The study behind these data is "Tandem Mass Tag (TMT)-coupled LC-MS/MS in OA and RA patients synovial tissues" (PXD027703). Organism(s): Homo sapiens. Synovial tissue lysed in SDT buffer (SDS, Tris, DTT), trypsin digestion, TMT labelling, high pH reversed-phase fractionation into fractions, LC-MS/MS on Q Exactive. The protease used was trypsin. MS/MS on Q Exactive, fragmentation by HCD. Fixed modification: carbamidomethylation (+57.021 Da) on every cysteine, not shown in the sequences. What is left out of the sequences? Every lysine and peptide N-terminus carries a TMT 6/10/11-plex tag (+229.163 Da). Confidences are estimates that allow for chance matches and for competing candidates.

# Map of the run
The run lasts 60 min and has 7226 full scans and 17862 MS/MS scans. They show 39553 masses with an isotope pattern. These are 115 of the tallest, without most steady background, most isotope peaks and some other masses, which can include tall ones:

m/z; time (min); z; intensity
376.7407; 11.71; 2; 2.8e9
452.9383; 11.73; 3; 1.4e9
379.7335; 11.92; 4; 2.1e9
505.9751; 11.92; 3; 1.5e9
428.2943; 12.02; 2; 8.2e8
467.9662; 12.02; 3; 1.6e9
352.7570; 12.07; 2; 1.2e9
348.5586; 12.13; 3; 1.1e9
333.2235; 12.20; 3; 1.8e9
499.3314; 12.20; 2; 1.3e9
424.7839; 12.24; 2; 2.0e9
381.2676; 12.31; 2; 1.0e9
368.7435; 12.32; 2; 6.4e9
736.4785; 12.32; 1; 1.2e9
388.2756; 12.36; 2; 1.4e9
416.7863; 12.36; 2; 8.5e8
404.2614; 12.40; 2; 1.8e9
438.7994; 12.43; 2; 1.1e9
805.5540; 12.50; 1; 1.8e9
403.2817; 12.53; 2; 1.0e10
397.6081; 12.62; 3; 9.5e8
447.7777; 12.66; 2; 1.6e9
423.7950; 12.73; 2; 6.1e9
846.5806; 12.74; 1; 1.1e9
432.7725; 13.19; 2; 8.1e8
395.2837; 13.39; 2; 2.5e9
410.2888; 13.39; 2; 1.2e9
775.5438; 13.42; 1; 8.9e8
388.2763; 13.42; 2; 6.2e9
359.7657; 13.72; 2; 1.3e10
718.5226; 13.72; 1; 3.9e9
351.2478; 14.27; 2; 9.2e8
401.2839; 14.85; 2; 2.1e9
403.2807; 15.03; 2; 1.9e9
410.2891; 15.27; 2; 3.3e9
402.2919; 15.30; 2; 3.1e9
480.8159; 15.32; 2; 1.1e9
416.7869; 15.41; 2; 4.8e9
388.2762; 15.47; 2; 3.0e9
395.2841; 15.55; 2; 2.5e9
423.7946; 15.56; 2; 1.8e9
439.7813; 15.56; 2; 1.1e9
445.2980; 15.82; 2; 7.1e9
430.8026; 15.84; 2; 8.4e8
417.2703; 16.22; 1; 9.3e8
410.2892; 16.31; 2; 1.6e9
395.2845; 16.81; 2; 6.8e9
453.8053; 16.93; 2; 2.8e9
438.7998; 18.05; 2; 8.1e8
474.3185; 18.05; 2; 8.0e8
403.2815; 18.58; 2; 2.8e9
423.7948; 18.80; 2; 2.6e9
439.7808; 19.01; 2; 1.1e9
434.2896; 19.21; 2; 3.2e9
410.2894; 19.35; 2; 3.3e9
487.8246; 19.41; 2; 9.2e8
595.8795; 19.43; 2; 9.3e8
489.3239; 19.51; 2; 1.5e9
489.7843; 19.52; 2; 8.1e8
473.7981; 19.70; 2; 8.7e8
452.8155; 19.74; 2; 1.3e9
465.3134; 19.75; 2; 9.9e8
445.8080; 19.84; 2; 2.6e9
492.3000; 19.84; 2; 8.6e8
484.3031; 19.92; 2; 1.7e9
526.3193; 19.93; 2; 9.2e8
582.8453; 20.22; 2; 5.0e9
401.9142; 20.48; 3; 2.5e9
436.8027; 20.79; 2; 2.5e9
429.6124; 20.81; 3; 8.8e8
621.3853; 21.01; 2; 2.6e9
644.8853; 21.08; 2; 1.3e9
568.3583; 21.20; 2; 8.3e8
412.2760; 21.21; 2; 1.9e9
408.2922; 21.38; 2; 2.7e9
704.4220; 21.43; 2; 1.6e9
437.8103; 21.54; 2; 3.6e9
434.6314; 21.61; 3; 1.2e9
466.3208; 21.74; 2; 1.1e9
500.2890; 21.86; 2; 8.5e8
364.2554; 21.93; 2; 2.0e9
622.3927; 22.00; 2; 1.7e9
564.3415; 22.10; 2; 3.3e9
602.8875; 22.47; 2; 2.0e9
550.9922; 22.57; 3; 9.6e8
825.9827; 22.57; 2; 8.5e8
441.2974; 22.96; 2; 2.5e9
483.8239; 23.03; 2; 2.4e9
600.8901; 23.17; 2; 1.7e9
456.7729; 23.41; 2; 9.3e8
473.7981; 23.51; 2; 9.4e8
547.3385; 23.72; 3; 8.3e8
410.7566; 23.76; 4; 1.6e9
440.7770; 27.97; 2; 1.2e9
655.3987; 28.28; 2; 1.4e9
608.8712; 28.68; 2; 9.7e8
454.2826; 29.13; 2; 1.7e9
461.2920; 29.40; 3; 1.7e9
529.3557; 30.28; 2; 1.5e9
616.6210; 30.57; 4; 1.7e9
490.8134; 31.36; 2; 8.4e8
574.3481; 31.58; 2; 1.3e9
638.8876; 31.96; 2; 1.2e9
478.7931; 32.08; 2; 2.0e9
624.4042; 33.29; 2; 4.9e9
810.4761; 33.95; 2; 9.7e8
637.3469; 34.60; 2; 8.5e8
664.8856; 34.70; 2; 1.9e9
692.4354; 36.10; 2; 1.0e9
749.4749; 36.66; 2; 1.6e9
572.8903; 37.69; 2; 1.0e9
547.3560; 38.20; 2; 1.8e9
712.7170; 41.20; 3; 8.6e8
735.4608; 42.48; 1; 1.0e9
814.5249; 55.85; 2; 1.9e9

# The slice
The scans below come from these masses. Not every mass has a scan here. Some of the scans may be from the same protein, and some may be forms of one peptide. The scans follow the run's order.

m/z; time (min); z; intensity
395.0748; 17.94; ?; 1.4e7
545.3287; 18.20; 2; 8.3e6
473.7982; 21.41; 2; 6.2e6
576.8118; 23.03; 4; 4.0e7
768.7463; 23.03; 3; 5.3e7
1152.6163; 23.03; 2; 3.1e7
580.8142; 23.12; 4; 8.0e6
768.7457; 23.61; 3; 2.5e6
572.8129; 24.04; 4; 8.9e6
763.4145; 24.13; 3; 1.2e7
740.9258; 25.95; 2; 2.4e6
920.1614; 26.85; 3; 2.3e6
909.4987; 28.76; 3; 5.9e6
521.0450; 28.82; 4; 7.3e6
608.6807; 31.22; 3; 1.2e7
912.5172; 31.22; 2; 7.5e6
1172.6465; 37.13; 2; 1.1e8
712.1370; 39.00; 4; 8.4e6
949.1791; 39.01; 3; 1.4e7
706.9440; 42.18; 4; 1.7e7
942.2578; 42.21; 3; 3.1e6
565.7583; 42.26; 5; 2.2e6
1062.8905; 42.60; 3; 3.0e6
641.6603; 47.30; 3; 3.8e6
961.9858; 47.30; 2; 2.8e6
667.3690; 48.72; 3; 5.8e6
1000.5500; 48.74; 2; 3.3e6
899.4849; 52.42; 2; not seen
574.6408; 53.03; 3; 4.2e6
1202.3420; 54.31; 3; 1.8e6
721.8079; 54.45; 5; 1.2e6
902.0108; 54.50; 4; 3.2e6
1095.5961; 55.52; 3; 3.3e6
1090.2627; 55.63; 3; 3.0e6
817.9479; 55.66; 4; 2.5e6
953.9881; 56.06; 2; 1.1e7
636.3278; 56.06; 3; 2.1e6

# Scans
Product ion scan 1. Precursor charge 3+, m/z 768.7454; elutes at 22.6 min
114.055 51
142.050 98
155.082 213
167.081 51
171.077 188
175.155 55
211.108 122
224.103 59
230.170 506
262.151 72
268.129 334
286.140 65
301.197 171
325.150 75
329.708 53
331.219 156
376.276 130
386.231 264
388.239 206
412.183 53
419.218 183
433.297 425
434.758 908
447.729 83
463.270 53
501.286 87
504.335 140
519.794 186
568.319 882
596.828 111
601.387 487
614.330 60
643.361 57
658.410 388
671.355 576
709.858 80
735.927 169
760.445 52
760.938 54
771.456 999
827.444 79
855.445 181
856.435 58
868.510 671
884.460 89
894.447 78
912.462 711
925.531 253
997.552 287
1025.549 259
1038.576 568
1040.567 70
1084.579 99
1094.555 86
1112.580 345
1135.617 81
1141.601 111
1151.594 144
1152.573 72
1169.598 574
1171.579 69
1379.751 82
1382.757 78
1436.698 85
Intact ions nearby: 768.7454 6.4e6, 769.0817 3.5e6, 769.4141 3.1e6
Ion assignments:
376.276: y1 +K
433.297: y2 +G
504.335: y3 +A
601.387: y4 +P
301.197: y4^2
658.410: y5 +G
329.708: y5^2
771.456: y6 +P(+15.99)
386.231: y6^2
868.510: y7 +P
434.758: y7^2
925.531: y8 +G
463.270: y8^2
1038.576: y9 +P(+15.99)
519.794: y9^2
568.319: y10^2 +P
596.828: y11^2 +G
331.219: b1 +T
388.239: b2 +G
501.286: b3 +P(+15.99)
614.330: b4 +P(+15.99)
671.355: b5 +G
855.445: b7 +PS
912.462: b8 +G
1025.549: b9 +I
1112.580: b10 +S
1169.598: b11 +G
894.447: b8-H2O
1151.594: b11-H2O
643.361: a5
827.444: a7
997.552: a9
1084.579: a10
1141.601: a11
155.082: int GP
171.077: int GP(+15.99)
211.108: int PP(+15.99)
268.129: int P(+15.99)GP
325.150: int GPP(+15.99)G
412.183: int P(+15.99)GPSG
230.170: tag ion
Rank 1: TGP(+15.99)P(+15.99)GPSGISGPP(+15.99)GPP(+15.99)GPAGK, 0.90
From: Collagen alpha-2(I) chain (COL1A2, P08123)

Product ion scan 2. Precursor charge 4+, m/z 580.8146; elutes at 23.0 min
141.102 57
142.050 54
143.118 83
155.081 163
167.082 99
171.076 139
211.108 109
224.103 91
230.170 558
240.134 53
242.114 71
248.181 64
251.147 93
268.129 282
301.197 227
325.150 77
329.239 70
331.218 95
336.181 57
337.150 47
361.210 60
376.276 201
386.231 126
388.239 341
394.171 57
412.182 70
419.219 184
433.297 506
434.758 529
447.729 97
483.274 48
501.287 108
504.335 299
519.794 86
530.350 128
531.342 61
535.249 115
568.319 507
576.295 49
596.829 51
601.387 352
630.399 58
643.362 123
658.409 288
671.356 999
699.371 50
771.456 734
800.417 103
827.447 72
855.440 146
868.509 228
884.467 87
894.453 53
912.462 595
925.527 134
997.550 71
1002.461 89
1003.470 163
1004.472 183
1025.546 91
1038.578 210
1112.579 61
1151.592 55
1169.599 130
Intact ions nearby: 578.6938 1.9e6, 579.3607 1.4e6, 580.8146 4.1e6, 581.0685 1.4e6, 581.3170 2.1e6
Ion assignments:
376.276: y1 +K
433.297: y2 +G
504.335: y3 +A
601.387: y4 +P
301.197: y4^2
658.409: y5 +G
771.456: y6 +P(+15.99)
386.231: y6^2
868.509: y7 +P
434.758: y7^2
925.527: y8 +G
1038.578: y9 +P(+15.99)
519.794: y9^2
331.218: b1 +T
388.239: b2 +G
501.287: b3 +P(+15.99)
671.356: b5 +P(+15.99)G
855.440: b7 +PS
912.462: b8 +G
1025.546: b9 +I
1112.579: b10 +S
1169.599: b11 +G
483.274: b3-H2O
894.453: b8-H2O
1151.592: b11-H2O
643.362: a5
827.447: a7
884.467: a8
997.550: a9
155.081: int GP
171.076: int GP(+15.99)
211.108: int PP(+15.99)
224.103: int GPS-H2O
242.114: int GPS
268.129: int P(+15.99)GP
325.150: int GPP(+15.99)G
412.182: int P(+15.99)GPSG
535.249: int P(+15.99)GPP(+15.99)GP
230.170: tag ion
Rank 1: TGP(+15.99)P(+15.99)GPSGISGP(+15.99)P(+15.99)GPP(+15.99)GPAGK, 0.40; other, 0.60
From: Collagen alpha-2(I) chain (COL1A2, P08123), if the peptide is right

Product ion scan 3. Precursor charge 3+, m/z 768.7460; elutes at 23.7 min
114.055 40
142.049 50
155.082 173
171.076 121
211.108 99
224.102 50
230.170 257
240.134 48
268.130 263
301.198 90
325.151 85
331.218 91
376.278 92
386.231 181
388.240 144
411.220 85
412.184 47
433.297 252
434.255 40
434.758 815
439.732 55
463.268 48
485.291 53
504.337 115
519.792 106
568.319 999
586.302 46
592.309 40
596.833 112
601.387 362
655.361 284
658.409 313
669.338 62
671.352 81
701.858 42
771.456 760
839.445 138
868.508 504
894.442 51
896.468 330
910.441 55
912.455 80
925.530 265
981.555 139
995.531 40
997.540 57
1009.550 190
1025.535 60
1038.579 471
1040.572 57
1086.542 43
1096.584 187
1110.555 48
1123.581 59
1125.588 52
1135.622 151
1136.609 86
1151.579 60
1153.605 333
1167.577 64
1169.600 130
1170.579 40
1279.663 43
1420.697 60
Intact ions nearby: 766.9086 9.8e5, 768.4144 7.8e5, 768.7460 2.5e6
Same precursor as scan 1. A modification may sit on another residue here, which would move the fragments between the two sites. Recurring here: that scan's y6, y6^2, y7, y7^2, y8, y8^2, y9 and y9^2.
Ion assignments:
376.278: y1 +K
433.297: y2 +G
504.337: y3 +A
601.387: y4 +P
301.198: y4^2
658.409: y5 +G
771.456: y6 +P(+15.99)
386.231: y6^2
868.508: y7 +P
434.758: y7^2
925.530: y8 +G
463.268: y8^2
1038.579: y9 +P(+15.99)
519.792: y9^2
331.218: b1 +T
388.240: b2 +G
485.291: b3 +P
655.361: b5 +P(+15.99)G
839.445: b7 +PS
896.468: b8 +G
1009.550: b9 +I
1096.584: b10 +S
1153.605: b11 +G
981.555: a9
155.082: int GP
171.076: int P(+15.99)G
211.108: int PP(+15.99)
268.130: int GPP(+15.99)
325.151: int GPP(+15.99)G
412.184: int P(+15.99)GPSG
230.170: tag ion
Rank 1: TGPP(+15.99)GPSGISGP(+15.99)P(+15.99)GPP(+15.99)GPAGK, 0.70; other, 0.30
From: Collagen alpha-2(I) chain (COL1A2, P08123), if the peptide is right

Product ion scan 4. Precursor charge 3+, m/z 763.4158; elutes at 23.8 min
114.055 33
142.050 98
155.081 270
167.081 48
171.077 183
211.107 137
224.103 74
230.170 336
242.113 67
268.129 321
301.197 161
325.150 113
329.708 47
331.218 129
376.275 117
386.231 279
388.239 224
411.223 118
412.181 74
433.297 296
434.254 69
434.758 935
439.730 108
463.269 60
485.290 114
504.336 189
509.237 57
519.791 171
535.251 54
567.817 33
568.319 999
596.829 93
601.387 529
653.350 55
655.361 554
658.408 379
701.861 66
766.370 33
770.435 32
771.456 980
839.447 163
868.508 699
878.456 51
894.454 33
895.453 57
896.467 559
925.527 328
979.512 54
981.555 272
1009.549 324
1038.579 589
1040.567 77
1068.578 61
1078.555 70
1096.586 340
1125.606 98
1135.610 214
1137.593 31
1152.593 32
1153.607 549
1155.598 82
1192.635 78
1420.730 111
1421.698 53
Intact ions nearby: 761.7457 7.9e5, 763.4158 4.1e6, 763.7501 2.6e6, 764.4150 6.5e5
Relative to scan 1, this peptide measures about 15.99 Da lighter. The peaks in common include that scan's y7, y7^2, y8, y8^2, y9, y9^2, y10^2 and y11^2. Shifted by that mass: scan 1's b3 to 485.290, b5 to 655.361, b7 to 839.447, b8 to 896.467, b9 to 1009.549.
Ion assignments:
376.275: y1 +K
433.297: y2 +G
504.336: y3 +A
601.387: y4 +P
301.197: y4^2
658.408: y5 +G
329.708: y5^2
771.456: y6 +P(+15.99)
386.231: y6^2
868.508: y7 +P
434.758: y7^2
925.527: y8 +G
463.269: y8^2
1038.579: y9 +P(+15.99)
519.791: y9^2
568.319: y10^2 +P
596.829: y11^2 +G
979.512: y20^2
331.218: b1 +T
388.239: b2 +G
485.290: b3 +P
655.361: b5 +P(+15.99)G
839.447: b7 +PS
896.467: b8 +G
1009.549: b9 +I
1096.586: b10 +S
1153.607: b11 +G
1420.730: b14 +PP(+15.99)G
878.456: b8-H2O
981.555: a9
1125.606: a11
155.081: int GP
171.077: int P(+15.99)G
211.107: int PP(+15.99)
224.103: int GPS-H2O
242.113: int GPS
268.129: int GPP(+15.99)
325.150: int GPP(+15.99)G
412.181: int P(+15.99)GPSG
509.237: int PP(+15.99)GPSG
535.251: int PP(+15.99)GPP(+15.99)G
230.170: tag ion
Rank 1: TGPP(+15.99)GPSGISGPP(+15.99)GPP(+15.99)GPAGK, 0.75; other, 0.25
From: Collagen alpha-2(I) chain (COL1A2, P08123), if the peptide is right

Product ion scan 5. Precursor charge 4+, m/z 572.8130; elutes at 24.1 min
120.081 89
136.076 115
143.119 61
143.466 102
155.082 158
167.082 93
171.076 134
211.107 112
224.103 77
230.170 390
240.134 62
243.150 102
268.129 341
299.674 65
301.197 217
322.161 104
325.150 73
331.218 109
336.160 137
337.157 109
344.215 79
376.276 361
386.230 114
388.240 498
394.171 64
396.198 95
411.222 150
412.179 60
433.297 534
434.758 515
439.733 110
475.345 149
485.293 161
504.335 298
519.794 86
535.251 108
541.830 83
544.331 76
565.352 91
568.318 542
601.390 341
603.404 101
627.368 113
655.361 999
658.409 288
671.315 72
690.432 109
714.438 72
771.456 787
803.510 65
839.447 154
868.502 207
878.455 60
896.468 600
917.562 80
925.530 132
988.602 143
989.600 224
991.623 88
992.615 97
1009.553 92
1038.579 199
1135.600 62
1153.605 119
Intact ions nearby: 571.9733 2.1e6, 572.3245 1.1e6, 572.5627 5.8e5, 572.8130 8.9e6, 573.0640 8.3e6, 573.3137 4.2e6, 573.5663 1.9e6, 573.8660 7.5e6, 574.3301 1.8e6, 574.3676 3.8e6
Against scan 1, this peptide measures about 15.99 Da lighter. Recurring here: scan 1's y6, y6^2, y7, y7^2, y8, y9, y9^2 and y10^2. Shifted by that mass: that scan's b3 to 485.293, b5 to 655.361, b7 to 839.447, b8 to 896.468, b9 to 1009.553.
Ion assignments:
376.276: y1 +K
433.297: y2 +G
504.335: y3 +A
601.390: y4 +P
301.197: y4^2
658.409: y5 +G
771.456: y6 +P(+15.99)
386.230: y6^2
868.502: y7 +P
434.758: y7^2
925.530: y8 +G
1038.579: y9 +P(+15.99)
519.794: y9^2
568.318: y10^2 +P
331.218: b1 +T
388.240: b2 +G
485.293: b3 +P
655.361: b5 +P(+15.99)G
839.447: b7 +PS
896.468: b8 +G
1009.553: b9 +I
1153.605: b11 +SG
878.455: b8-H2O
1135.600: b11-H2O
627.368: a5
155.082: int GP
171.076: int P(+15.99)G
211.107: int PP(+15.99)
268.129: int GPP(+15.99)
325.150: int GPP(+15.99)G
535.251: int PP(+15.99)GPP(+15.99)G
230.170: tag ion
Rank 1: TGPP(+15.99)GPSGISGPP(+15.99)GPP(+15.99)GPAGK, 0.75; other, 0.25
From: Collagen alpha-2(I) chain (COL1A2, P08123), if the peptide is right

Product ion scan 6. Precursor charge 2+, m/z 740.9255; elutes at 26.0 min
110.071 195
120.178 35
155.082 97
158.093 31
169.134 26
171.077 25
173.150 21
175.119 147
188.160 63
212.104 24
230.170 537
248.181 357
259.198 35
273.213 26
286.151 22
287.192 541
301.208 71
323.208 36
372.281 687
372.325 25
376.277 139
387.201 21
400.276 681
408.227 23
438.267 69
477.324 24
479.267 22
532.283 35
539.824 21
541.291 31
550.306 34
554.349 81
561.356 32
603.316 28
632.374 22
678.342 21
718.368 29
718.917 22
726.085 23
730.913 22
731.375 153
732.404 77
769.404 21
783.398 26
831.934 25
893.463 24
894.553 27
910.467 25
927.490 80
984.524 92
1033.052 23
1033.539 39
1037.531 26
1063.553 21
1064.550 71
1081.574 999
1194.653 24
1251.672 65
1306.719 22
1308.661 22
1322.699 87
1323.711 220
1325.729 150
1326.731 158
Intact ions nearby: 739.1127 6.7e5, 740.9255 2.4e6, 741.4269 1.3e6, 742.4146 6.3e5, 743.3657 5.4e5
Ion assignments:
175.119: y1 +R
532.283: y6
603.316: y7 +A
731.375: y9 +GA
927.490: y11 +PV
984.524: y12 +G
1081.574: y13 +P
541.291: y13^2
1194.653: y14 +I
287.192: b1 +G
400.276: b2 +I
554.349: b4 +PG
1306.719: b14
158.093: y1-NH3
286.151: y3-NH3
387.201: y4-NH3
910.467: y11-NH3
1063.553: y13-H2O
1064.550: y13-NH3
259.198: a1
372.281: a2
732.404: p-NH3^2
155.082: int PG
408.227: int PGPVG
230.170: tag ion
Rank 1: GIPGPVGAAGATGAR, 0.99
From: Collagen alpha-2(I) chain (COL1A2, P08123)

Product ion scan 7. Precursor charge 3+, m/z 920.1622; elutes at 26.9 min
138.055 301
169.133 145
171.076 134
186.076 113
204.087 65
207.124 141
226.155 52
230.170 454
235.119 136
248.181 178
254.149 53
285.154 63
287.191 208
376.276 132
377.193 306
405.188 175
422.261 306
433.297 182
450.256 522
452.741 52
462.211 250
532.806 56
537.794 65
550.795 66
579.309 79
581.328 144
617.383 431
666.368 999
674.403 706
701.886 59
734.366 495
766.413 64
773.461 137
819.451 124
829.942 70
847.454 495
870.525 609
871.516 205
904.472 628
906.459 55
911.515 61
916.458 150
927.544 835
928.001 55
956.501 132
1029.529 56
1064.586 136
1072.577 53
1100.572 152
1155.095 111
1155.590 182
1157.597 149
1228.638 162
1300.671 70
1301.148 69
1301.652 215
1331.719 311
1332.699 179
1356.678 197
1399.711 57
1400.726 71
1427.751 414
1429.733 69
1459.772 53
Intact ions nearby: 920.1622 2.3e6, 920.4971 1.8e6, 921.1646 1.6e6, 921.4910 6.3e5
Ion assignments:
376.276: y1 +K
433.297: y2 +G
617.383: y4 +P(+15.99)A
674.403: y5 +G
773.461: y6 +V
870.525: y7 +P
927.544: y8 +G
1064.586: y9 +H
532.806: y9^2
581.328: y10^2 +P
1331.719: y12 +P(+15.99)G
666.368: y12^2
701.886: y13^2 +A
1459.772: y14 +G
829.942: y17^2 +GAA
928.001: y19^2 +PV
956.501: y20^2 +G
1155.095: y24^2
287.191: b1 +G
450.256: b2 +Y
734.366: b5 +P(+15.99)GN
847.454: b6 +I
904.472: b7 +G
1100.572: b9 +PV
1157.597: b10 +G
1228.638: b11 +A
1427.751: b14 +AGA
916.458: b18^2
422.261: a2
819.451: a6
171.076: int P(+15.99)G
207.124: int PH-CO
235.119: int PH
254.149: int GPV
285.154: int GNI
405.188: int P(+15.99)GPH
462.211: int P(+15.99)GPHG
230.170: tag ion
1155.590: y24^2 isotope
Rank 1: GYP(+15.99)GNIGPVGAAGAP(+15.99)GPHGPVGP(+15.99)AGK, 0.70; other, 0.30
From: Collagen alpha-2(I) chain (COL1A2, P08123), if the peptide is right

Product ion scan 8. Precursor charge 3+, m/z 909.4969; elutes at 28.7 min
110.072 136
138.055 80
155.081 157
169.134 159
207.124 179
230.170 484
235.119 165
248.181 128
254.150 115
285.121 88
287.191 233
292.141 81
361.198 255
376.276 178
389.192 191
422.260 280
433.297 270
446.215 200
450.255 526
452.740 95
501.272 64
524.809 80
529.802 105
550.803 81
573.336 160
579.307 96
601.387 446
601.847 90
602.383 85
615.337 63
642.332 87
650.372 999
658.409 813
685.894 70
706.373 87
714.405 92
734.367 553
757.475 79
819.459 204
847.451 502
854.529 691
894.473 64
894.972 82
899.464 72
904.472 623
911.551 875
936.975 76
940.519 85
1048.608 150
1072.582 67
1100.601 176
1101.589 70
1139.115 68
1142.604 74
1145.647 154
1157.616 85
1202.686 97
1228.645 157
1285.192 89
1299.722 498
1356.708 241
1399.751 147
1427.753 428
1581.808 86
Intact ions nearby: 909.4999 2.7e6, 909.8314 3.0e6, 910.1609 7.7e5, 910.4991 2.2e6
Ion assignments:
376.276: y1 +K
433.297: y2 +G
601.387: y4 +PA
658.409: y5 +G
757.475: y6 +V
854.529: y7 +P
911.551: y8 +G
1048.608: y9 +H
524.809: y9^2
573.336: y10^2 +P
1202.686: y11 +G
601.847: y11^2
1299.722: y12 +P
650.372: y12^2
685.894: y13^2 +A
714.405: y14^2 +G
940.519: y20^2
1139.115: y24^2
287.191: b1 +G
450.255: b2 +Y
734.367: b5 +P(+15.99)GN
847.451: b6 +I
904.472: b7 +G
1100.601: b9 +PV
1157.616: b10 +G
1228.645: b11 +A
1356.708: b13 +AG
1427.753: b14 +A
1581.808: b16 +PG
936.975: b19^2 +PHG
899.464: b18-H2O^2
422.260: a2
706.373: a5
819.459: a6
1399.751: a14
155.081: int GP
207.124: int PH-CO
235.119: int PH
254.150: int GPV
285.121: int P(+15.99)GN
292.141: int GPH
389.192: int PGPH
446.215: int PGPHG
110.072: imm. H
230.170: tag ion
Rank 1: GYP(+15.99)GNIGPVGAAGAPGPHGPVGPAGK, 0.70; other, 0.30
From: Collagen alpha-2(I) chain (COL1A2, P08123), if the peptide is right

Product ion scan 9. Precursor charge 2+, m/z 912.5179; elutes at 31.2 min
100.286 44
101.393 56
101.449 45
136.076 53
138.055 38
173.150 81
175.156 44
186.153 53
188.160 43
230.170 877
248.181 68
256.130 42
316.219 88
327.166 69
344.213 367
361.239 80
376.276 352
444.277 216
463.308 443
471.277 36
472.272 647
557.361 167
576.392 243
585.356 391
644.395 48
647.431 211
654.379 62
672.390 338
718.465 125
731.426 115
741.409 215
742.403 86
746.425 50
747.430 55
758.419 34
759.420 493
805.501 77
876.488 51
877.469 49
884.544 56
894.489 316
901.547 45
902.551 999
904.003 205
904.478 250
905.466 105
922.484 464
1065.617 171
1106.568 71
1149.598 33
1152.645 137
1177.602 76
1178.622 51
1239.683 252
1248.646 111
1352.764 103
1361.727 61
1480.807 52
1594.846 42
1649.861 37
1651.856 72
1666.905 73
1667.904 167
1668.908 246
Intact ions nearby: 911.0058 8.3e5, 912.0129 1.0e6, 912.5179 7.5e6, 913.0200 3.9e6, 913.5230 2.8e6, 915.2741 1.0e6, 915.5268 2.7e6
Ion assignments:
376.276: y1 +K
463.308: y2 +S
576.392: y3 +L
647.431: y4 +A
718.465: y5 +A
805.501: y6 +S
902.551: y7 +P
1065.617: y8 +Y
1152.645: y9 +S
1239.683: y10 +S
1352.764: y11 +L
344.213: b1 +N
472.272: b2 +Q
585.356: b3 +L
672.390: b4 +S
759.420: b5 +S
922.484: b6 +Y
1106.568: b8 +PS
1177.602: b9 +A
1248.646: b10 +A
1361.727: b11 +L
884.544: y7-H2O
654.379: b4-H2O
741.409: b5-H2O
904.478: b6-H2O
316.219: a1
444.277: a2
557.361: a3
644.395: a4
731.426: a5
894.489: a6
904.003: p-NH3^2
256.130: int PSA
327.166: int PSAA
136.076: imm. Y
230.170: tag ion
Rank 1: NQLSSYPSAALSK, 0.99
From: Chondroadherin (CHAD, O15335)

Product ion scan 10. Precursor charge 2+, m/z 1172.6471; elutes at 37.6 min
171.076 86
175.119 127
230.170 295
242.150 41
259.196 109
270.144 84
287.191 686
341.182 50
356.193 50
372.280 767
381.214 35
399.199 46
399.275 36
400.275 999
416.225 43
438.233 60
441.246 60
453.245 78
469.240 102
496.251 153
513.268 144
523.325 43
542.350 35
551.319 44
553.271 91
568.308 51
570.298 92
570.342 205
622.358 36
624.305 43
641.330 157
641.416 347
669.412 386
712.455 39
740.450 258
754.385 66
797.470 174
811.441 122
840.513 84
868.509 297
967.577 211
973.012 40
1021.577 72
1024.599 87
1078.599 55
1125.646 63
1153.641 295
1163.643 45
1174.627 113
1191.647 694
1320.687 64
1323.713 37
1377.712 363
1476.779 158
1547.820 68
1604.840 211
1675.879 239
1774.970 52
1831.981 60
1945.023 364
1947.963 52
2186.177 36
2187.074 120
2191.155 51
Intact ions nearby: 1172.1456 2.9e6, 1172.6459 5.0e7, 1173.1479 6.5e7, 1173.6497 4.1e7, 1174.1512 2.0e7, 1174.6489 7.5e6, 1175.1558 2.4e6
Ion assignments:
175.119: y1 +R
416.225: y4 +P(+15.99)GA
570.298: y6 +GP
641.330: y7 +A
811.441: y9 +GI
1021.577: y11 +PL
1078.599: y12 +G
1191.647: y13 +P(+15.99)
1320.687: y14 +E
1377.712: y15 +G
1476.779: y16 +V
1547.820: y17 +A
1604.840: y18 +G
1675.879: y19 +A
1945.023: y22 +P(+15.99)GV
973.012: y22^2
287.191: b1 +G
400.275: b2 +L
570.342: b4 +P(+15.99)G
669.412: b5 +V
740.450: b6 +A
797.470: b7 +G
868.509: b8 +A
967.577: b9 +V
1024.599: b10 +G
1153.641: b11 +E
1323.713: b13 +P(+15.99)G
399.199: y4-NH3
496.251: y5-NH3
553.271: y6-NH3
624.305: y7-NH3
1174.627: y13-NH3
259.196: a1
372.280: a2
542.350: a4
641.416: a5
712.455: a6
840.513: a8
1125.646: a11
1163.643: p-H2O^2
171.076: int P(+15.99)G
242.150: int GIA
270.144: int P(+15.99)GV
341.182: int P(+15.99)GVA
381.214: int P(+15.99)GPL
438.233: int P(+15.99)GPLG
469.240: int P(+15.99)GVAGA
551.319: int P(+15.99)GPLGI
230.170: tag ion
Rank 1: GLP(+15.99)GVAGAVGEP(+15.99)GPLGIAGPP(+15.99)GAR, 0.75; other, 0.25
From: Collagen alpha-2(I) chain (COL1A2, P08123), if the peptide is right

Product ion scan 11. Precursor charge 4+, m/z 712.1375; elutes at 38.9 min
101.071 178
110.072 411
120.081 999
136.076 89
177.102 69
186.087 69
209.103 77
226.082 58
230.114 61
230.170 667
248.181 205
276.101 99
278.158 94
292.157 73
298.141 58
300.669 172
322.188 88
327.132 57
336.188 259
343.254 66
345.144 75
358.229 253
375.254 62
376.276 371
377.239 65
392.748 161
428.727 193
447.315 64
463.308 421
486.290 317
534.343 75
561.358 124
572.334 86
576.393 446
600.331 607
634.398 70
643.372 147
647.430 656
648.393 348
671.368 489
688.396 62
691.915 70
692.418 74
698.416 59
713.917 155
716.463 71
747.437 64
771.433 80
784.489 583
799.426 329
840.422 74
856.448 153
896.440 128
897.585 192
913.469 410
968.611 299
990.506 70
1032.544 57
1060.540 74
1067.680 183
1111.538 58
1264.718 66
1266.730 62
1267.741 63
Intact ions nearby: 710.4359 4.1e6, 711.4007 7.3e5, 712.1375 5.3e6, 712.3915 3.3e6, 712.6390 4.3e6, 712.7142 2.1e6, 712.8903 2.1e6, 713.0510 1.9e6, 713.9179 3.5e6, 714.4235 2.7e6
Ion assignments:
376.276: y1 +K
463.308: y2 +S
576.393: y3 +L
647.430: y4 +A
784.489: y5 +H
392.748: y5^2
968.611: y7 +AL
1067.680: y8 +V
534.343: y8^2
634.398: y10^2 +TV
691.915: y11^2 +D
358.229: b1 +Q
486.290: b2 +Q
600.331: b3 +N
671.368: b4 +A
799.426: b5 +Q
856.448: b6 +G
913.469: b7 +G
1060.540: b8 +F
747.437: y12-NH3^2
896.440: b7-NH3
572.334: a3
643.372: a4
771.433: a5
1032.544: a8
186.087: int NA
209.103: int HA
230.114: int TQ
322.188: int ALH
327.132: int TQD-H2O
345.144: int TQD
101.071: imm. Q
110.072: imm. H
120.081: imm. F
230.170: tag ion
692.418: y11^2 isotope
Rank 1: QQNAQGGFSSTQDTVVALHALSK, 0.99
From: Alpha-2-macroglobulin (A2M, P01023)

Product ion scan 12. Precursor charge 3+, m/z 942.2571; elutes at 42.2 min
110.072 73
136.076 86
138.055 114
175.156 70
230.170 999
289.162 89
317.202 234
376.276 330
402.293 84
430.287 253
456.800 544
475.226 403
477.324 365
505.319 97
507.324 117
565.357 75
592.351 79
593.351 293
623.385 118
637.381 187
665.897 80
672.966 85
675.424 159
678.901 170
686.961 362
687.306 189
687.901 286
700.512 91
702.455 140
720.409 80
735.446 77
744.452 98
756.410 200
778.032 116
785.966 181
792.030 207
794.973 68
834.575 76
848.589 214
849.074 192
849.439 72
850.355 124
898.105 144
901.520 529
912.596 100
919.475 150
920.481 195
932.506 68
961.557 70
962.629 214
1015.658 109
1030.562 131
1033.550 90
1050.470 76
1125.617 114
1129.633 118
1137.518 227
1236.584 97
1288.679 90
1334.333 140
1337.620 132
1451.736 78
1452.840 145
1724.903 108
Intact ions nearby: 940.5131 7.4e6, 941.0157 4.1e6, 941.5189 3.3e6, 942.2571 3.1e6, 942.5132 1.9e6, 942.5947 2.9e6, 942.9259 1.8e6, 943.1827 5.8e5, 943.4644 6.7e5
Ion assignments:
376.276: y1 +K
505.319: y2 +E
675.424: y4 +GL
901.520: y6 +PE
1030.562: y7 +E
1129.633: y8 +V
1452.840: y11 +PLL
702.455: b2 +KD
1015.658: b5 +TVI
686.961: b6^2 +K
792.030: b8^2 +PL
898.105: b10^2 +LV
962.629: b11^2 +E
230.170: tag ion
Rank 1: KDTVIKPLLVEPEGLEK, 0.99
From: Alpha-2-macroglobulin (A2M, P01023)

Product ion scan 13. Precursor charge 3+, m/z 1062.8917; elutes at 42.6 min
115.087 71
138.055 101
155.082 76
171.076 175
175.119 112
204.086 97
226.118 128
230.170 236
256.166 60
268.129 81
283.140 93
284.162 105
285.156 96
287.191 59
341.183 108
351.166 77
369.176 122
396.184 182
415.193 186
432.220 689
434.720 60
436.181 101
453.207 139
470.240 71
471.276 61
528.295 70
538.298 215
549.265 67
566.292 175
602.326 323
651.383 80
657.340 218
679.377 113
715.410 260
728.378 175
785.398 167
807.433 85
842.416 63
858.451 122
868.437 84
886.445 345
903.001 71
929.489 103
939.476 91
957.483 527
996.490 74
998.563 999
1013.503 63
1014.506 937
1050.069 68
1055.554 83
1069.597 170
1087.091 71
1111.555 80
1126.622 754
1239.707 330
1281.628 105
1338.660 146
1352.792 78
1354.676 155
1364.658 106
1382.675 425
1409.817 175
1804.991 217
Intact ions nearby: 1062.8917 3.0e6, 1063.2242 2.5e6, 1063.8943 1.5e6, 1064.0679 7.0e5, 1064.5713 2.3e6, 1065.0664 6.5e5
Ion assignments:
175.119: y1 +R
432.220: y4 +P(+15.99)GS
602.326: y6 +GL
715.410: y7 +L
998.563: y10 +P(+15.99)GI
1069.597: y11 +A
1126.622: y12 +G
1239.707: y13 +L
1352.792: y14 +L
1409.817: y15 +G
1804.991: y19
903.001: y19^2
1087.091: y23^2
287.191: b1 +G
471.276: b3 +PS
528.295: b4 +G
657.340: b5 +E
728.378: b6 +A
785.398: b7 +G
886.445: b8 +T
957.483: b9 +A
1014.506: b10 +G
1111.555: b11 +P
1281.628: b13 +P(+15.99)G
1382.675: b14 +T
415.193: y4-NH3
868.437: b8-H2O
939.476: b9-H2O
996.490: b10-H2O
1364.658: b14-H2O
858.451: a8
929.489: a9
1354.676: a14
155.082: int GP
171.076: int P(+15.99)G
226.118: int PQ
268.129: int GPP(+15.99)
283.140: int GPQ
284.162: int P(+15.99)GI
341.183: int GLP(+15.99)G
369.176: int PP(+15.99)GT
396.184: int P(+15.99)GPQ
453.207: int P(+15.99)GPQG
566.292: int P(+15.99)GPQGL
230.170: tag ion
Rank 1: GPSGEAGTAGPP(+15.99)GTP(+15.99)GPQGLLGAP(+15.99)GILGLP(+15.99)GSR, 0.70; other, 0.30
From: Collagen alpha-2(I) chain (COL1A2, P08123), if the peptide is right

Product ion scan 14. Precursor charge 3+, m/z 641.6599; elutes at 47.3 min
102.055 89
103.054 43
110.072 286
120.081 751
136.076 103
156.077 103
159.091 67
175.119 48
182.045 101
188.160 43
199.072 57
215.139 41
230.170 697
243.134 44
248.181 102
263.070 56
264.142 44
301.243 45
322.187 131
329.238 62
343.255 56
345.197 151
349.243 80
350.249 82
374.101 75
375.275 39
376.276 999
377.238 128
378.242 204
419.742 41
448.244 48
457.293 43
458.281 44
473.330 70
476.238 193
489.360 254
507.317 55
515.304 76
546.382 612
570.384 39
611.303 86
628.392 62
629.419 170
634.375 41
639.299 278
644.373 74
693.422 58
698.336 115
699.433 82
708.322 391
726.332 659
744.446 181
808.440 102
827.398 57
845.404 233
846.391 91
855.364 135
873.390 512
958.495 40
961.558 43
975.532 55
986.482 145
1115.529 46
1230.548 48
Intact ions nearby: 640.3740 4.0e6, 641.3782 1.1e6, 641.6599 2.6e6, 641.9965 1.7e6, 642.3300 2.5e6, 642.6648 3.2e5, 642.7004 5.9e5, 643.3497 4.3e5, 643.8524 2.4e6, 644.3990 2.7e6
Ion assignments:
376.276: y1 +K
489.360: y2 +L
546.382: y3 +G
693.422: y4 +M(+15.99)
808.440: y5 +D
345.197: b1 +D
476.238: b2 +M
639.299: b3 +Y
726.332: b4 +S
873.390: b5 +F
986.482: b6 +L
1115.529: b7 +E
1230.548: b8 +D
629.419: y4-CH4SO
744.446: y5-CH4SO
708.322: b4-H2O
448.244: a2
611.303: a3
698.336: a4
845.404: a5
958.495: a6
215.139: int LE-CO
243.134: int LE
263.070: int DM(+15.99)
102.055: imm. E
120.081: imm. F
136.076: imm. Y
230.170: tag ion
Rank 1: DMYSFLEDM(+15.99)GLK, 0.99
From: Alpha-2-macroglobulin (A2M, P01023)

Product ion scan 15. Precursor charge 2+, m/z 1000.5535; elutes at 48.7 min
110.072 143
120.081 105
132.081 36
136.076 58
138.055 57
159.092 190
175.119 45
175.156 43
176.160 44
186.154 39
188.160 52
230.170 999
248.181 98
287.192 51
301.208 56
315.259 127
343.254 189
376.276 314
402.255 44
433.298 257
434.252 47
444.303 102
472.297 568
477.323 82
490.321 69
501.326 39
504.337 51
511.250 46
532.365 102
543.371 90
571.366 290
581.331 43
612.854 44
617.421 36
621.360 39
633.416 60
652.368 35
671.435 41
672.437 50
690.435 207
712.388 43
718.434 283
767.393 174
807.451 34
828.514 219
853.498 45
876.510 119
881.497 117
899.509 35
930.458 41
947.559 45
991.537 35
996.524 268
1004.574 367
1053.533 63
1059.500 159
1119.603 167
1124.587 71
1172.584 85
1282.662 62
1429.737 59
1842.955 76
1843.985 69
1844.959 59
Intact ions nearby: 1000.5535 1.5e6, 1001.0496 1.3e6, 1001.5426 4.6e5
Ion assignments:
376.276: y1 +K
504.337: y2 +Q
617.421: y3 +L
828.514: y5 +PN
287.192: b1 +G
581.331: b3 +FF
652.368: b4 +A
767.393: b5 +D
930.458: b6 +Y
1059.500: b7 +E
1172.584: b8 +I
991.537: p-H2O^2
120.081: imm. F
136.076: imm. Y
230.170: tag ion
Rank 1: GFFADYEIPNLQK, 0.99
From: ADP-ribosyl cyclase/cyclic ADP-ribose hydrolase 2 (BST1, Q10588)
Likely also present: LEVFYNGAWGTVGK (2+, m/z 1000.06): y2 433.298, b2 472.297, y3 532.365, b3 571.366, y4 633.416, y5 690.435, b4 718.434, y6 876.510, b5 881.497, y8 1004.574

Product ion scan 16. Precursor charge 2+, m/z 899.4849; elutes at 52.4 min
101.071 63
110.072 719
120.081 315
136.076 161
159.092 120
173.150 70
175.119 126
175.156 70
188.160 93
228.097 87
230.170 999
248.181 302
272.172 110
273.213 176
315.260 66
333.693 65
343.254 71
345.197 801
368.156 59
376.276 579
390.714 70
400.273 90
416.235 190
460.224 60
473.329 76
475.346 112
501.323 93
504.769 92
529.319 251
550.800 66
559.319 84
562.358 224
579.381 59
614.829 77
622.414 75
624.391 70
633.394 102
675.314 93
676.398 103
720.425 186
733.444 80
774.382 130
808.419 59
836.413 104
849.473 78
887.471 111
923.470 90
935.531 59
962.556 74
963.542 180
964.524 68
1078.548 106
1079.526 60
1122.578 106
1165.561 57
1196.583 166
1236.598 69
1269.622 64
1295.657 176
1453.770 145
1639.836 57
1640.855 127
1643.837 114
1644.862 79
Ion assignments:
376.276: y1 +K
562.358: y2 +W
633.394: y3 +A
720.425: y4 +S
849.473: y5 +E
962.556: y6 +L
1122.578: y7 +C
1453.770: y10 +ALF
345.197: b1 +N(+0.98)
416.235: b2 +A
529.319: b3 +L
676.398: b4 +F
836.413: b5 +C
1078.548: b7 +LE
1165.561: b8 +S
1236.598: b9 +A
501.323: a3
808.419: a5
120.081: imm. F
159.092: imm. W
230.170: tag ion
Rank 1: N(+0.98)ALFCLESAWK, 0.99
From: Alpha-2-macroglobulin (A2M, P01023)

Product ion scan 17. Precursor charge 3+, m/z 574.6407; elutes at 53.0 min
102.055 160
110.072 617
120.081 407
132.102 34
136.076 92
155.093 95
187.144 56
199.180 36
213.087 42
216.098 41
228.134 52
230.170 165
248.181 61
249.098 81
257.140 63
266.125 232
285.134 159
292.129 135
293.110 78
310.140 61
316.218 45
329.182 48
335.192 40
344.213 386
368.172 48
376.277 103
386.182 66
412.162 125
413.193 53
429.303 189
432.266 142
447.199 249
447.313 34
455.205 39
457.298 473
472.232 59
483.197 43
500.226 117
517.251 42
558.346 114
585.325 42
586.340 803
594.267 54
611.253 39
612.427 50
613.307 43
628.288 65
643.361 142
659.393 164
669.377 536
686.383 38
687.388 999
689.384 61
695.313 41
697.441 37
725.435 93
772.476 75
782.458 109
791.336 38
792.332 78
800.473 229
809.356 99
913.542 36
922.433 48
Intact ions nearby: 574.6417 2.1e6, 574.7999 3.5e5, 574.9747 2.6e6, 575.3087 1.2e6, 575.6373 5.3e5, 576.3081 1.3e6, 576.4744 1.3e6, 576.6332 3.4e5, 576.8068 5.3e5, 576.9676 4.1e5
Ion assignments:
310.140: y2 +QY
447.199: y3 +H
594.267: y4 +F
695.313: y5 +T
809.356: y6 +N
922.433: y7 +I
344.213: b1 +N
457.298: b2 +I
586.340: b3 +E
687.388: b4 +T
800.473: b5 +I
292.129: y2-H2O
293.110: y2-NH3
792.332: y6-NH3
669.377: b4-H2O
782.458: b5-H2O
316.218: a1
429.303: a2
558.346: a3
659.393: a4
772.476: a5
216.098: int NT
228.134: int IN
257.140: int FH-CO
266.125: int HQ
285.134: int FH
329.182: int INT
368.172: int TFH-H2O
386.182: int TFH
413.193: int FHQ
500.226: int NTFH
102.055: imm. E
110.072: imm. H
120.081: imm. F
136.076: imm. Y
230.170: tag ion
Rank 1: NIETIINTFHQY, 0.99
From: Protein S100-A9 (S100A9, P06702)

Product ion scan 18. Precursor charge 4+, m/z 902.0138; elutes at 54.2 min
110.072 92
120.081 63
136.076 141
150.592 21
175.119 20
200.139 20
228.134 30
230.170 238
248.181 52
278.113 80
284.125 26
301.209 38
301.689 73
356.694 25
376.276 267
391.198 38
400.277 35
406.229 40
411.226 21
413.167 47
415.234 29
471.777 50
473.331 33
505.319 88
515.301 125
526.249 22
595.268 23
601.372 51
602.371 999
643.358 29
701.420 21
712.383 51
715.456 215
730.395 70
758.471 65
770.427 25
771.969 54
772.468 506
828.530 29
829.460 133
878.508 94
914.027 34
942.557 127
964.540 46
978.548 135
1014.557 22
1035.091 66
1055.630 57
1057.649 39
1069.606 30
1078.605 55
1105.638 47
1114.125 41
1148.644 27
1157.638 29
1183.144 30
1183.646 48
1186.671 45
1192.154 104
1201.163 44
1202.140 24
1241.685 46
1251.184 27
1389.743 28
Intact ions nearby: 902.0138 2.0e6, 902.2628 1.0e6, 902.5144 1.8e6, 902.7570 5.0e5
Ion assignments:
376.276: y1 +K
505.319: y2 +E
602.371: y3 +P
301.689: y3^2
715.456: y4 +L
1105.638: y7 +YNL
301.209: b1 +A
400.277: b2 +V
515.301: b3 +D
643.358: b4 +Q
730.395: b5 +S
829.460: b6 +V
1055.630: b8 +LL
1186.671: b9 +M
772.468: b10^2 +K
878.508: b12^2 +PD
914.027: b13^2 +A
978.548: b14^2 +E
1035.091: b15^2 +L
1078.605: b16^2 +S
1114.125: b17^2 +A
1157.638: b18^2 +S
1201.163: b19^2 +S
712.383: b5-H2O
1069.606: b16-H2O^2
1148.644: b18-H2O^2
1192.154: b19-H2O^2
1241.685: b20-H2O^2
200.139: int NL-CO
228.134: int NL
278.113: int YN
284.125: int PDA
391.198: int YNL
413.167: int PDAE
526.249: int PDAEL
136.076: imm. Y
230.170: tag ion
Rank 1: AVDQSVLLMKPDAELSASSVYNLLPEK, 0.90
From: Alpha-2-macroglobulin (A2M, P01023)

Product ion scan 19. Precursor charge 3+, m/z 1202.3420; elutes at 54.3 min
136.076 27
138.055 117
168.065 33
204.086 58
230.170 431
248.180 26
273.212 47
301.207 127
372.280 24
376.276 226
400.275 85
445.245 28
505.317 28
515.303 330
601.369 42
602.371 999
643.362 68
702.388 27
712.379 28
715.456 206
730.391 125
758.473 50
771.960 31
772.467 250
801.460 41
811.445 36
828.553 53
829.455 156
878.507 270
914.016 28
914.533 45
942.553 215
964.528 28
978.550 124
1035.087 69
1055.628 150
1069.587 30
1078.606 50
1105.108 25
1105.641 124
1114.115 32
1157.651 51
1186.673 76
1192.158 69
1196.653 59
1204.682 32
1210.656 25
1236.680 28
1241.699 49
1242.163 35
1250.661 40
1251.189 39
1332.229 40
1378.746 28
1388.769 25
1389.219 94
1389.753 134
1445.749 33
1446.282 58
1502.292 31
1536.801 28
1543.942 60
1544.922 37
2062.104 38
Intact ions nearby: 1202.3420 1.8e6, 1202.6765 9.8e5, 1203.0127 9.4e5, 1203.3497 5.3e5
The same neutral mass as scan 18, at another charge and at about the same time. Shared peaks include scan 18's b16^2, b17^2, b18^2, y1, y2, y3, y4 and y7.
Ion assignments:
376.276: y1 +K
505.317: y2 +E
602.371: y3 +P
715.456: y4 +L
828.553: y5 +L
1105.641: y7 +YN
2062.104: y17
1388.769: y21^2
301.207: b1 +A
400.275: b2 +V
515.303: b3 +D
643.362: b4 +Q
730.391: b5 +S
829.455: b6 +V
942.553: b7 +L
1055.628: b8 +L
1186.673: b9 +M
1543.942: b10 +K
772.467: b10^2
878.507: b12^2 +PD
914.016: b13^2 +A
978.550: b14^2 +E
1035.087: b15^2 +L
1078.606: b16^2 +S
1114.115: b17^2 +A
1157.651: b18^2 +S
1332.229: b21^2 +SVY
712.379: b5-H2O
811.445: b6-H2O
1069.587: b16-H2O^2
1105.108: b17-H2O^2
1192.158: b19-H2O^2
1241.699: b20-H2O^2
1242.163: b20-NH3^2
273.212: a1
372.280: a2
1196.653: p-NH3^3
136.076: imm. Y
230.170: tag ion
Rank 1: AVDQSVLLMKPDAELSASSVYNLLPEK, 0.99
From: Alpha-2-macroglobulin (A2M, P01023)

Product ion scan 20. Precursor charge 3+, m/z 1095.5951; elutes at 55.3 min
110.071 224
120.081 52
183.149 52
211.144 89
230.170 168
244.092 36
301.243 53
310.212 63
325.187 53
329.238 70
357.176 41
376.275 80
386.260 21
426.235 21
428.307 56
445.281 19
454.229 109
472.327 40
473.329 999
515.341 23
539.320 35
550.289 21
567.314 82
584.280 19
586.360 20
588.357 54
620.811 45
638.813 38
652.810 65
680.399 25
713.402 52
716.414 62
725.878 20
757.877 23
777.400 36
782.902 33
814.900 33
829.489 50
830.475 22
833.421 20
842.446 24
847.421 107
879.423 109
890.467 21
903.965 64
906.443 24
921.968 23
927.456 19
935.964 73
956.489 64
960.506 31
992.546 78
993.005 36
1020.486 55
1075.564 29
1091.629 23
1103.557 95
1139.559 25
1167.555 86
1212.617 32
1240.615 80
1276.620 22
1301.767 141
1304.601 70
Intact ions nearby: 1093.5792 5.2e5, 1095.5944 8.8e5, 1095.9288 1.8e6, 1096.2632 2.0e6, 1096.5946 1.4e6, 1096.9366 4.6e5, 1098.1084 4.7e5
Ion assignments:
376.275: y1 +K
473.329: y2 +P
588.357: y3 +D
716.414: y4 +Q
1091.629: y7 +VYI
1301.767: y9 +PL
329.238: b1 +V
428.307: b2 +V
515.341: b3 +S
777.400: b5 +M(+15.99)D
906.443: b6 +E
1020.486: b7 +N
1167.555: b8 +F
652.810: b9^2 +H
757.877: b11^2 +PL
814.900: b12^2 +N
879.423: b13^2 +E
935.964: b14^2 +L
713.402: b5-CH4SO
842.446: b6-CH4SO
956.489: b7-CH4SO
1103.557: b8-CH4SO
1240.615: b9-CH4SO
927.456: b14-NH3^2
301.243: a1
1139.559: a8
183.149: int PL-CO
211.144: int PL
244.092: int EN
310.212: int PLV
325.187: int PLN
357.176: int LNE
454.229: int PLNE
567.314: int PLNEL
586.360: int PLVYI
680.399: int PLNELI
110.071: imm. H
120.081: imm. F
230.170: tag ion
Rank 1: VVSM(+15.99)DENFHPLNELIPLVYIQDPK, 0.99
From: Alpha-2-macroglobulin (A2M, P01023)

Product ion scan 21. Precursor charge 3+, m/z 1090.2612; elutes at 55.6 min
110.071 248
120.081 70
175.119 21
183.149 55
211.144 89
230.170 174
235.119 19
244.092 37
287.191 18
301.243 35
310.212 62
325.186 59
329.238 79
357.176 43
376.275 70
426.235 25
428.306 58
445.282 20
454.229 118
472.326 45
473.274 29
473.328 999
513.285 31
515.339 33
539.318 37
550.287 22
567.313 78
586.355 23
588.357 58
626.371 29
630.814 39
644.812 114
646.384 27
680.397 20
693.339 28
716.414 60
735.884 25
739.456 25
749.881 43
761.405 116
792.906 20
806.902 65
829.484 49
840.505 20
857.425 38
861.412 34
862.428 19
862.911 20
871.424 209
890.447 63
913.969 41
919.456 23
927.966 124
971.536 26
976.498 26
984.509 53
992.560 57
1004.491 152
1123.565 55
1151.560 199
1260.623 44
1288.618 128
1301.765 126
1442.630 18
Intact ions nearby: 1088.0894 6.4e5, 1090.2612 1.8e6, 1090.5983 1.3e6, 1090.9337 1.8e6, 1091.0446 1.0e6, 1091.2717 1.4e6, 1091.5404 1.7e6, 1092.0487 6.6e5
Relative to scan 20, the neutral mass is about 16.00 Da lighter. The peaks in common include scan 20's b1, b2, b3, y1, y2, y3, y4 and y9. Moved by the same mass, divided by the ion's charge: scan 20's b5 to 761.405, b6 to 890.447, b7 to 1004.491, b8 to 1151.560, b9^2 to 644.812.
Ion assignments:
376.275: y1 +K
473.328: y2 +P
588.357: y3 +D
716.414: y4 +Q
992.560: y6 +YI
1301.765: y9 +PLV
329.238: b1 +V
428.306: b2 +V
515.339: b3 +S
646.384: b4 +M
761.405: b5 +D
890.447: b6 +E
1004.491: b7 +N
1151.560: b8 +F
1288.618: b9 +H
644.812: b9^2
693.339: b10^2 +P
749.881: b11^2 +L
806.902: b12^2 +N
871.424: b13^2 +E
927.966: b14^2 +L
984.509: b15^2 +I
862.911: b13-NH3^2
919.456: b14-NH3^2
301.243: a1
976.498: a7
1123.565: a8
1260.623: a9
183.149: int PL-CO
211.144: int PL
235.119: int HP
244.092: int EN
310.212: int PLV
325.186: int PLN
357.176: int LNE
454.229: int PLNE
473.274: int PLVY
567.313: int PLNEL
680.397: int PLNELI
110.071: imm. H
120.081: imm. F
230.170: tag ion
Rank 1: VVSMDENFHPLNELIPLVYIQDPK, 0.99
From: Alpha-2-macroglobulin (A2M, P01023)

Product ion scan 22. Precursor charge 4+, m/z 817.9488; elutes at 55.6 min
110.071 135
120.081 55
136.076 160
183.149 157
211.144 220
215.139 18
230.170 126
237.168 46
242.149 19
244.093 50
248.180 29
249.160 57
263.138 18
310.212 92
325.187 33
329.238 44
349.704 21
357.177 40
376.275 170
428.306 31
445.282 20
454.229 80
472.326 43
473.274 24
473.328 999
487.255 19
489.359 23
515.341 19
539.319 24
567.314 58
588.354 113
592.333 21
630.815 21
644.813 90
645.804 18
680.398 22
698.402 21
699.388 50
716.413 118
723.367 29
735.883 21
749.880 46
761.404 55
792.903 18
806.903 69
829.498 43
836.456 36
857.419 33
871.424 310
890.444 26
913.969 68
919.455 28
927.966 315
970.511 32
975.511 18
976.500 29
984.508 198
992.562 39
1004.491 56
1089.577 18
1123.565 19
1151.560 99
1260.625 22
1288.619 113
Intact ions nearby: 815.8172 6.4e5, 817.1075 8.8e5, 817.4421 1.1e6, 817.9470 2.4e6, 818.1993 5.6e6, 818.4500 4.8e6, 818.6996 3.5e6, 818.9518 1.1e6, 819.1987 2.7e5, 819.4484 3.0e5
Same neutral mass as scan 21, in a different charge state and at about the same time. Shared peaks include that scan's b13^2, b14^2, b15^2, y1, y2, y3, y4 and y6.
Ion assignments:
376.275: y1 +K
473.328: y2 +P
237.168: y2^2
588.354: y3 +D
716.413: y4 +Q
829.498: y5 +I
992.562: y6 +Y
329.238: b1 +V
428.306: b2 +V
515.341: b3 +S
761.404: b5 +MD
890.444: b6 +E
1004.491: b7 +N
1151.560: b8 +F
1288.619: b9 +H
644.813: b9^2
749.880: b11^2 +PL
806.903: b12^2 +N
871.424: b13^2 +E
927.966: b14^2 +L
984.508: b15^2 +I
1089.577: b17^2 +PL
698.402: y4-H2O
699.388: y4-NH3
349.704: y4-H2O^2
919.455: b14-NH3^2
975.511: b15-H2O^2
976.500: a7
1123.565: a8
1260.625: a9
183.149: int PL-CO
211.144: int PL
242.149: int IQ
244.093: int EN
263.138: int VY
310.212: int PLV
325.187: int PLN
357.177: int LNE
454.229: int PLNE
473.274: int PLVY
567.314: int PLNEL
680.398: int PLNELI
110.071: imm. H
120.081: imm. F
136.076: imm. Y
230.170: tag ion
Rank 1: VVSMDENFHPLNELIPLVYIQDPK, 0.99
From: Alpha-2-macroglobulin (A2M, P01023)

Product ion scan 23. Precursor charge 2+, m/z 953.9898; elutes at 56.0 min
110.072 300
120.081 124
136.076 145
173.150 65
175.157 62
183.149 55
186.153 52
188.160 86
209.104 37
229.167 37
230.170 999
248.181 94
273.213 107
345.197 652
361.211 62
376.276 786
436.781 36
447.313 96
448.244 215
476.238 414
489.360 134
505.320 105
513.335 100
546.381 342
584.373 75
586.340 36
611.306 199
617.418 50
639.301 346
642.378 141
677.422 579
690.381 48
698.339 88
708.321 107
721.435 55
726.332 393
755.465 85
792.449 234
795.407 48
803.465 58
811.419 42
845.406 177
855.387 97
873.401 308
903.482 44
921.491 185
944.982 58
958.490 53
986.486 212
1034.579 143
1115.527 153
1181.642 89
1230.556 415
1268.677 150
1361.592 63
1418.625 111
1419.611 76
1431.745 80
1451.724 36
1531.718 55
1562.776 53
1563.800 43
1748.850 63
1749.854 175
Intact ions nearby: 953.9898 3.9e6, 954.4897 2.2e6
Against scan 14, the neutral mass is about 15.99 Da lighter. Recurring here: that scan's b4, b5, b6, b7, b8, y1, y2 and y3. Shifted by that mass: that scan's y4 to 677.422, y5 to 792.449.
Ion assignments:
376.276: y1 +K
489.360: y2 +L
546.381: y3 +G
677.422: y4 +M
792.449: y5 +D
921.491: y6 +E
1034.579: y7 +L
1181.642: y8 +F
1268.677: y9 +S
1431.745: y10 +Y
1562.776: y11 +M
345.197: b1 +D
476.238: b2 +M
639.301: b3 +Y
726.332: b4 +S
873.401: b5 +F
986.486: b6 +L
1115.527: b7 +E
1230.556: b8 +D
1361.592: b9 +M
1418.625: b10 +G
903.482: y6-H2O
708.321: b4-H2O
855.387: b5-H2O
448.244: a2
611.306: a3
698.339: a4
845.406: a5
958.490: a6
944.982: p-H2O^2
120.081: imm. F
136.076: imm. Y
230.170: tag ion
Rank 1: DMYSFLEDMGLK, 0.99
From: Alpha-2-macroglobulin (A2M, P01023)

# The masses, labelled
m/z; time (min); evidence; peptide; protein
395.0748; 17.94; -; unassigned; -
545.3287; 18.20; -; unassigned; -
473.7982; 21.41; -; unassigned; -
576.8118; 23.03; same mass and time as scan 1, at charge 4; TGP(+15.99)P(+15.99)GPSGISGPP(+15.99)GPP(+15.99)GPAGK; COL1A2
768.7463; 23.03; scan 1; TGP(+15.99)P(+15.99)GPSGISGPP(+15.99)GPP(+15.99)GPAGK; COL1A2
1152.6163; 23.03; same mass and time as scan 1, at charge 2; TGP(+15.99)P(+15.99)GPSGISGPP(+15.99)GPP(+15.99)GPAGK; COL1A2
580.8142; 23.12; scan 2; TGP(+15.99)P(+15.99)GPSGISGP(+15.99)P(+15.99)GPP(+15.99)GPAGK (only a guess); COL1A2, if the peptide is right
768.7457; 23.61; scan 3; TGPP(+15.99)GPSGISGP(+15.99)P(+15.99)GPP(+15.99)GPAGK (uncertain); COL1A2, if the peptide is right
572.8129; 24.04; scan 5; TGPP(+15.99)GPSGISGPP(+15.99)GPP(+15.99)GPAGK (uncertain); COL1A2, if the peptide is right
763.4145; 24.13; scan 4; TGPP(+15.99)GPSGISGPP(+15.99)GPP(+15.99)GPAGK (uncertain); COL1A2, if the peptide is right
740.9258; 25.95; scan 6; GIPGPVGAAGATGAR; COL1A2
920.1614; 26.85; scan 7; GYP(+15.99)GNIGPVGAAGAP(+15.99)GPHGPVGP(+15.99)AGK (uncertain); COL1A2, if the peptide is right
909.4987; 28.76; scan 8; GYP(+15.99)GNIGPVGAAGAPGPHGPVGPAGK (uncertain); COL1A2, if the peptide is right
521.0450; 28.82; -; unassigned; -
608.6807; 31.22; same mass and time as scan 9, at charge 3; NQLSSYPSAALSK; CHAD
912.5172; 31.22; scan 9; NQLSSYPSAALSK; CHAD
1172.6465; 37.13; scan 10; GLP(+15.99)GVAGAVGEP(+15.99)GPLGIAGPP(+15.99)GAR (uncertain); COL1A2, if the peptide is right
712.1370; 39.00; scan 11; QQNAQGGFSSTQDTVVALHALSK; A2M
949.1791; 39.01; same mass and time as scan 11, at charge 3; QQNAQGGFSSTQDTVVALHALSK; A2M
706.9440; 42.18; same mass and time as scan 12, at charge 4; KDTVIKPLLVEPEGLEK; A2M
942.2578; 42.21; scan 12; KDTVIKPLLVEPEGLEK; A2M
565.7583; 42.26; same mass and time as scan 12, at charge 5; KDTVIKPLLVEPEGLEK; A2M
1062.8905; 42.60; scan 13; GPSGEAGTAGPP(+15.99)GTP(+15.99)GPQGLLGAP(+15.99)GILGLP(+15.99)GSR (uncertain); COL1A2, if the peptide is right
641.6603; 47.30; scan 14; DMYSFLEDM(+15.99)GLK; A2M
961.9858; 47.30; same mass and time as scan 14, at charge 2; DMYSFLEDM(+15.99)GLK; A2M
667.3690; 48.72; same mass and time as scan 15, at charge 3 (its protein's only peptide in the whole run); GFFADYEIPNLQK; BST1 (rests on one peptide)
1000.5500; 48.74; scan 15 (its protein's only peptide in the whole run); GFFADYEIPNLQK; BST1 (rests on one peptide)
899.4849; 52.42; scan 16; N(+0.98)ALFCLESAWK; A2M
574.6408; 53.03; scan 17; NIETIINTFHQY; S100A9
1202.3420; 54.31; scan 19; AVDQSVLLMKPDAELSASSVYNLLPEK; A2M
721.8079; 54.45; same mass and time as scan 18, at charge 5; AVDQSVLLMKPDAELSASSVYNLLPEK; A2M
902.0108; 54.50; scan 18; AVDQSVLLMKPDAELSASSVYNLLPEK; A2M
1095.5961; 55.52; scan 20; VVSM(+15.99)DENFHPLNELIPLVYIQDPK; A2M
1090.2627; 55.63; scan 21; VVSMDENFHPLNELIPLVYIQDPK; A2M
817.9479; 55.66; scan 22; VVSMDENFHPLNELIPLVYIQDPK; A2M
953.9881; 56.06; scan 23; DMYSFLEDMGLK; A2M
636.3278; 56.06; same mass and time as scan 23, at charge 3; DMYSFLEDMGLK; A2M

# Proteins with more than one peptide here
- Scans 1 and 6: 2 peptides of Collagen alpha-2(I) chain (COL1A2, P08123). These scans cover residues 328-342 and 795-815 of its 1366 residues. Scans 2, 3, 4, 5, 7, 8, 10 and 13 may belong here too.
- Scans 11, 12, 14, 16, 18, 19, 20, 21, 22 and 23: 6 peptides of Alpha-2-macroglobulin (A2M, P01023). These scans cover residues 148-171, 599-625, 665-676, 896-912, 1123-1133 and 1241-1263 of its 1474 residues.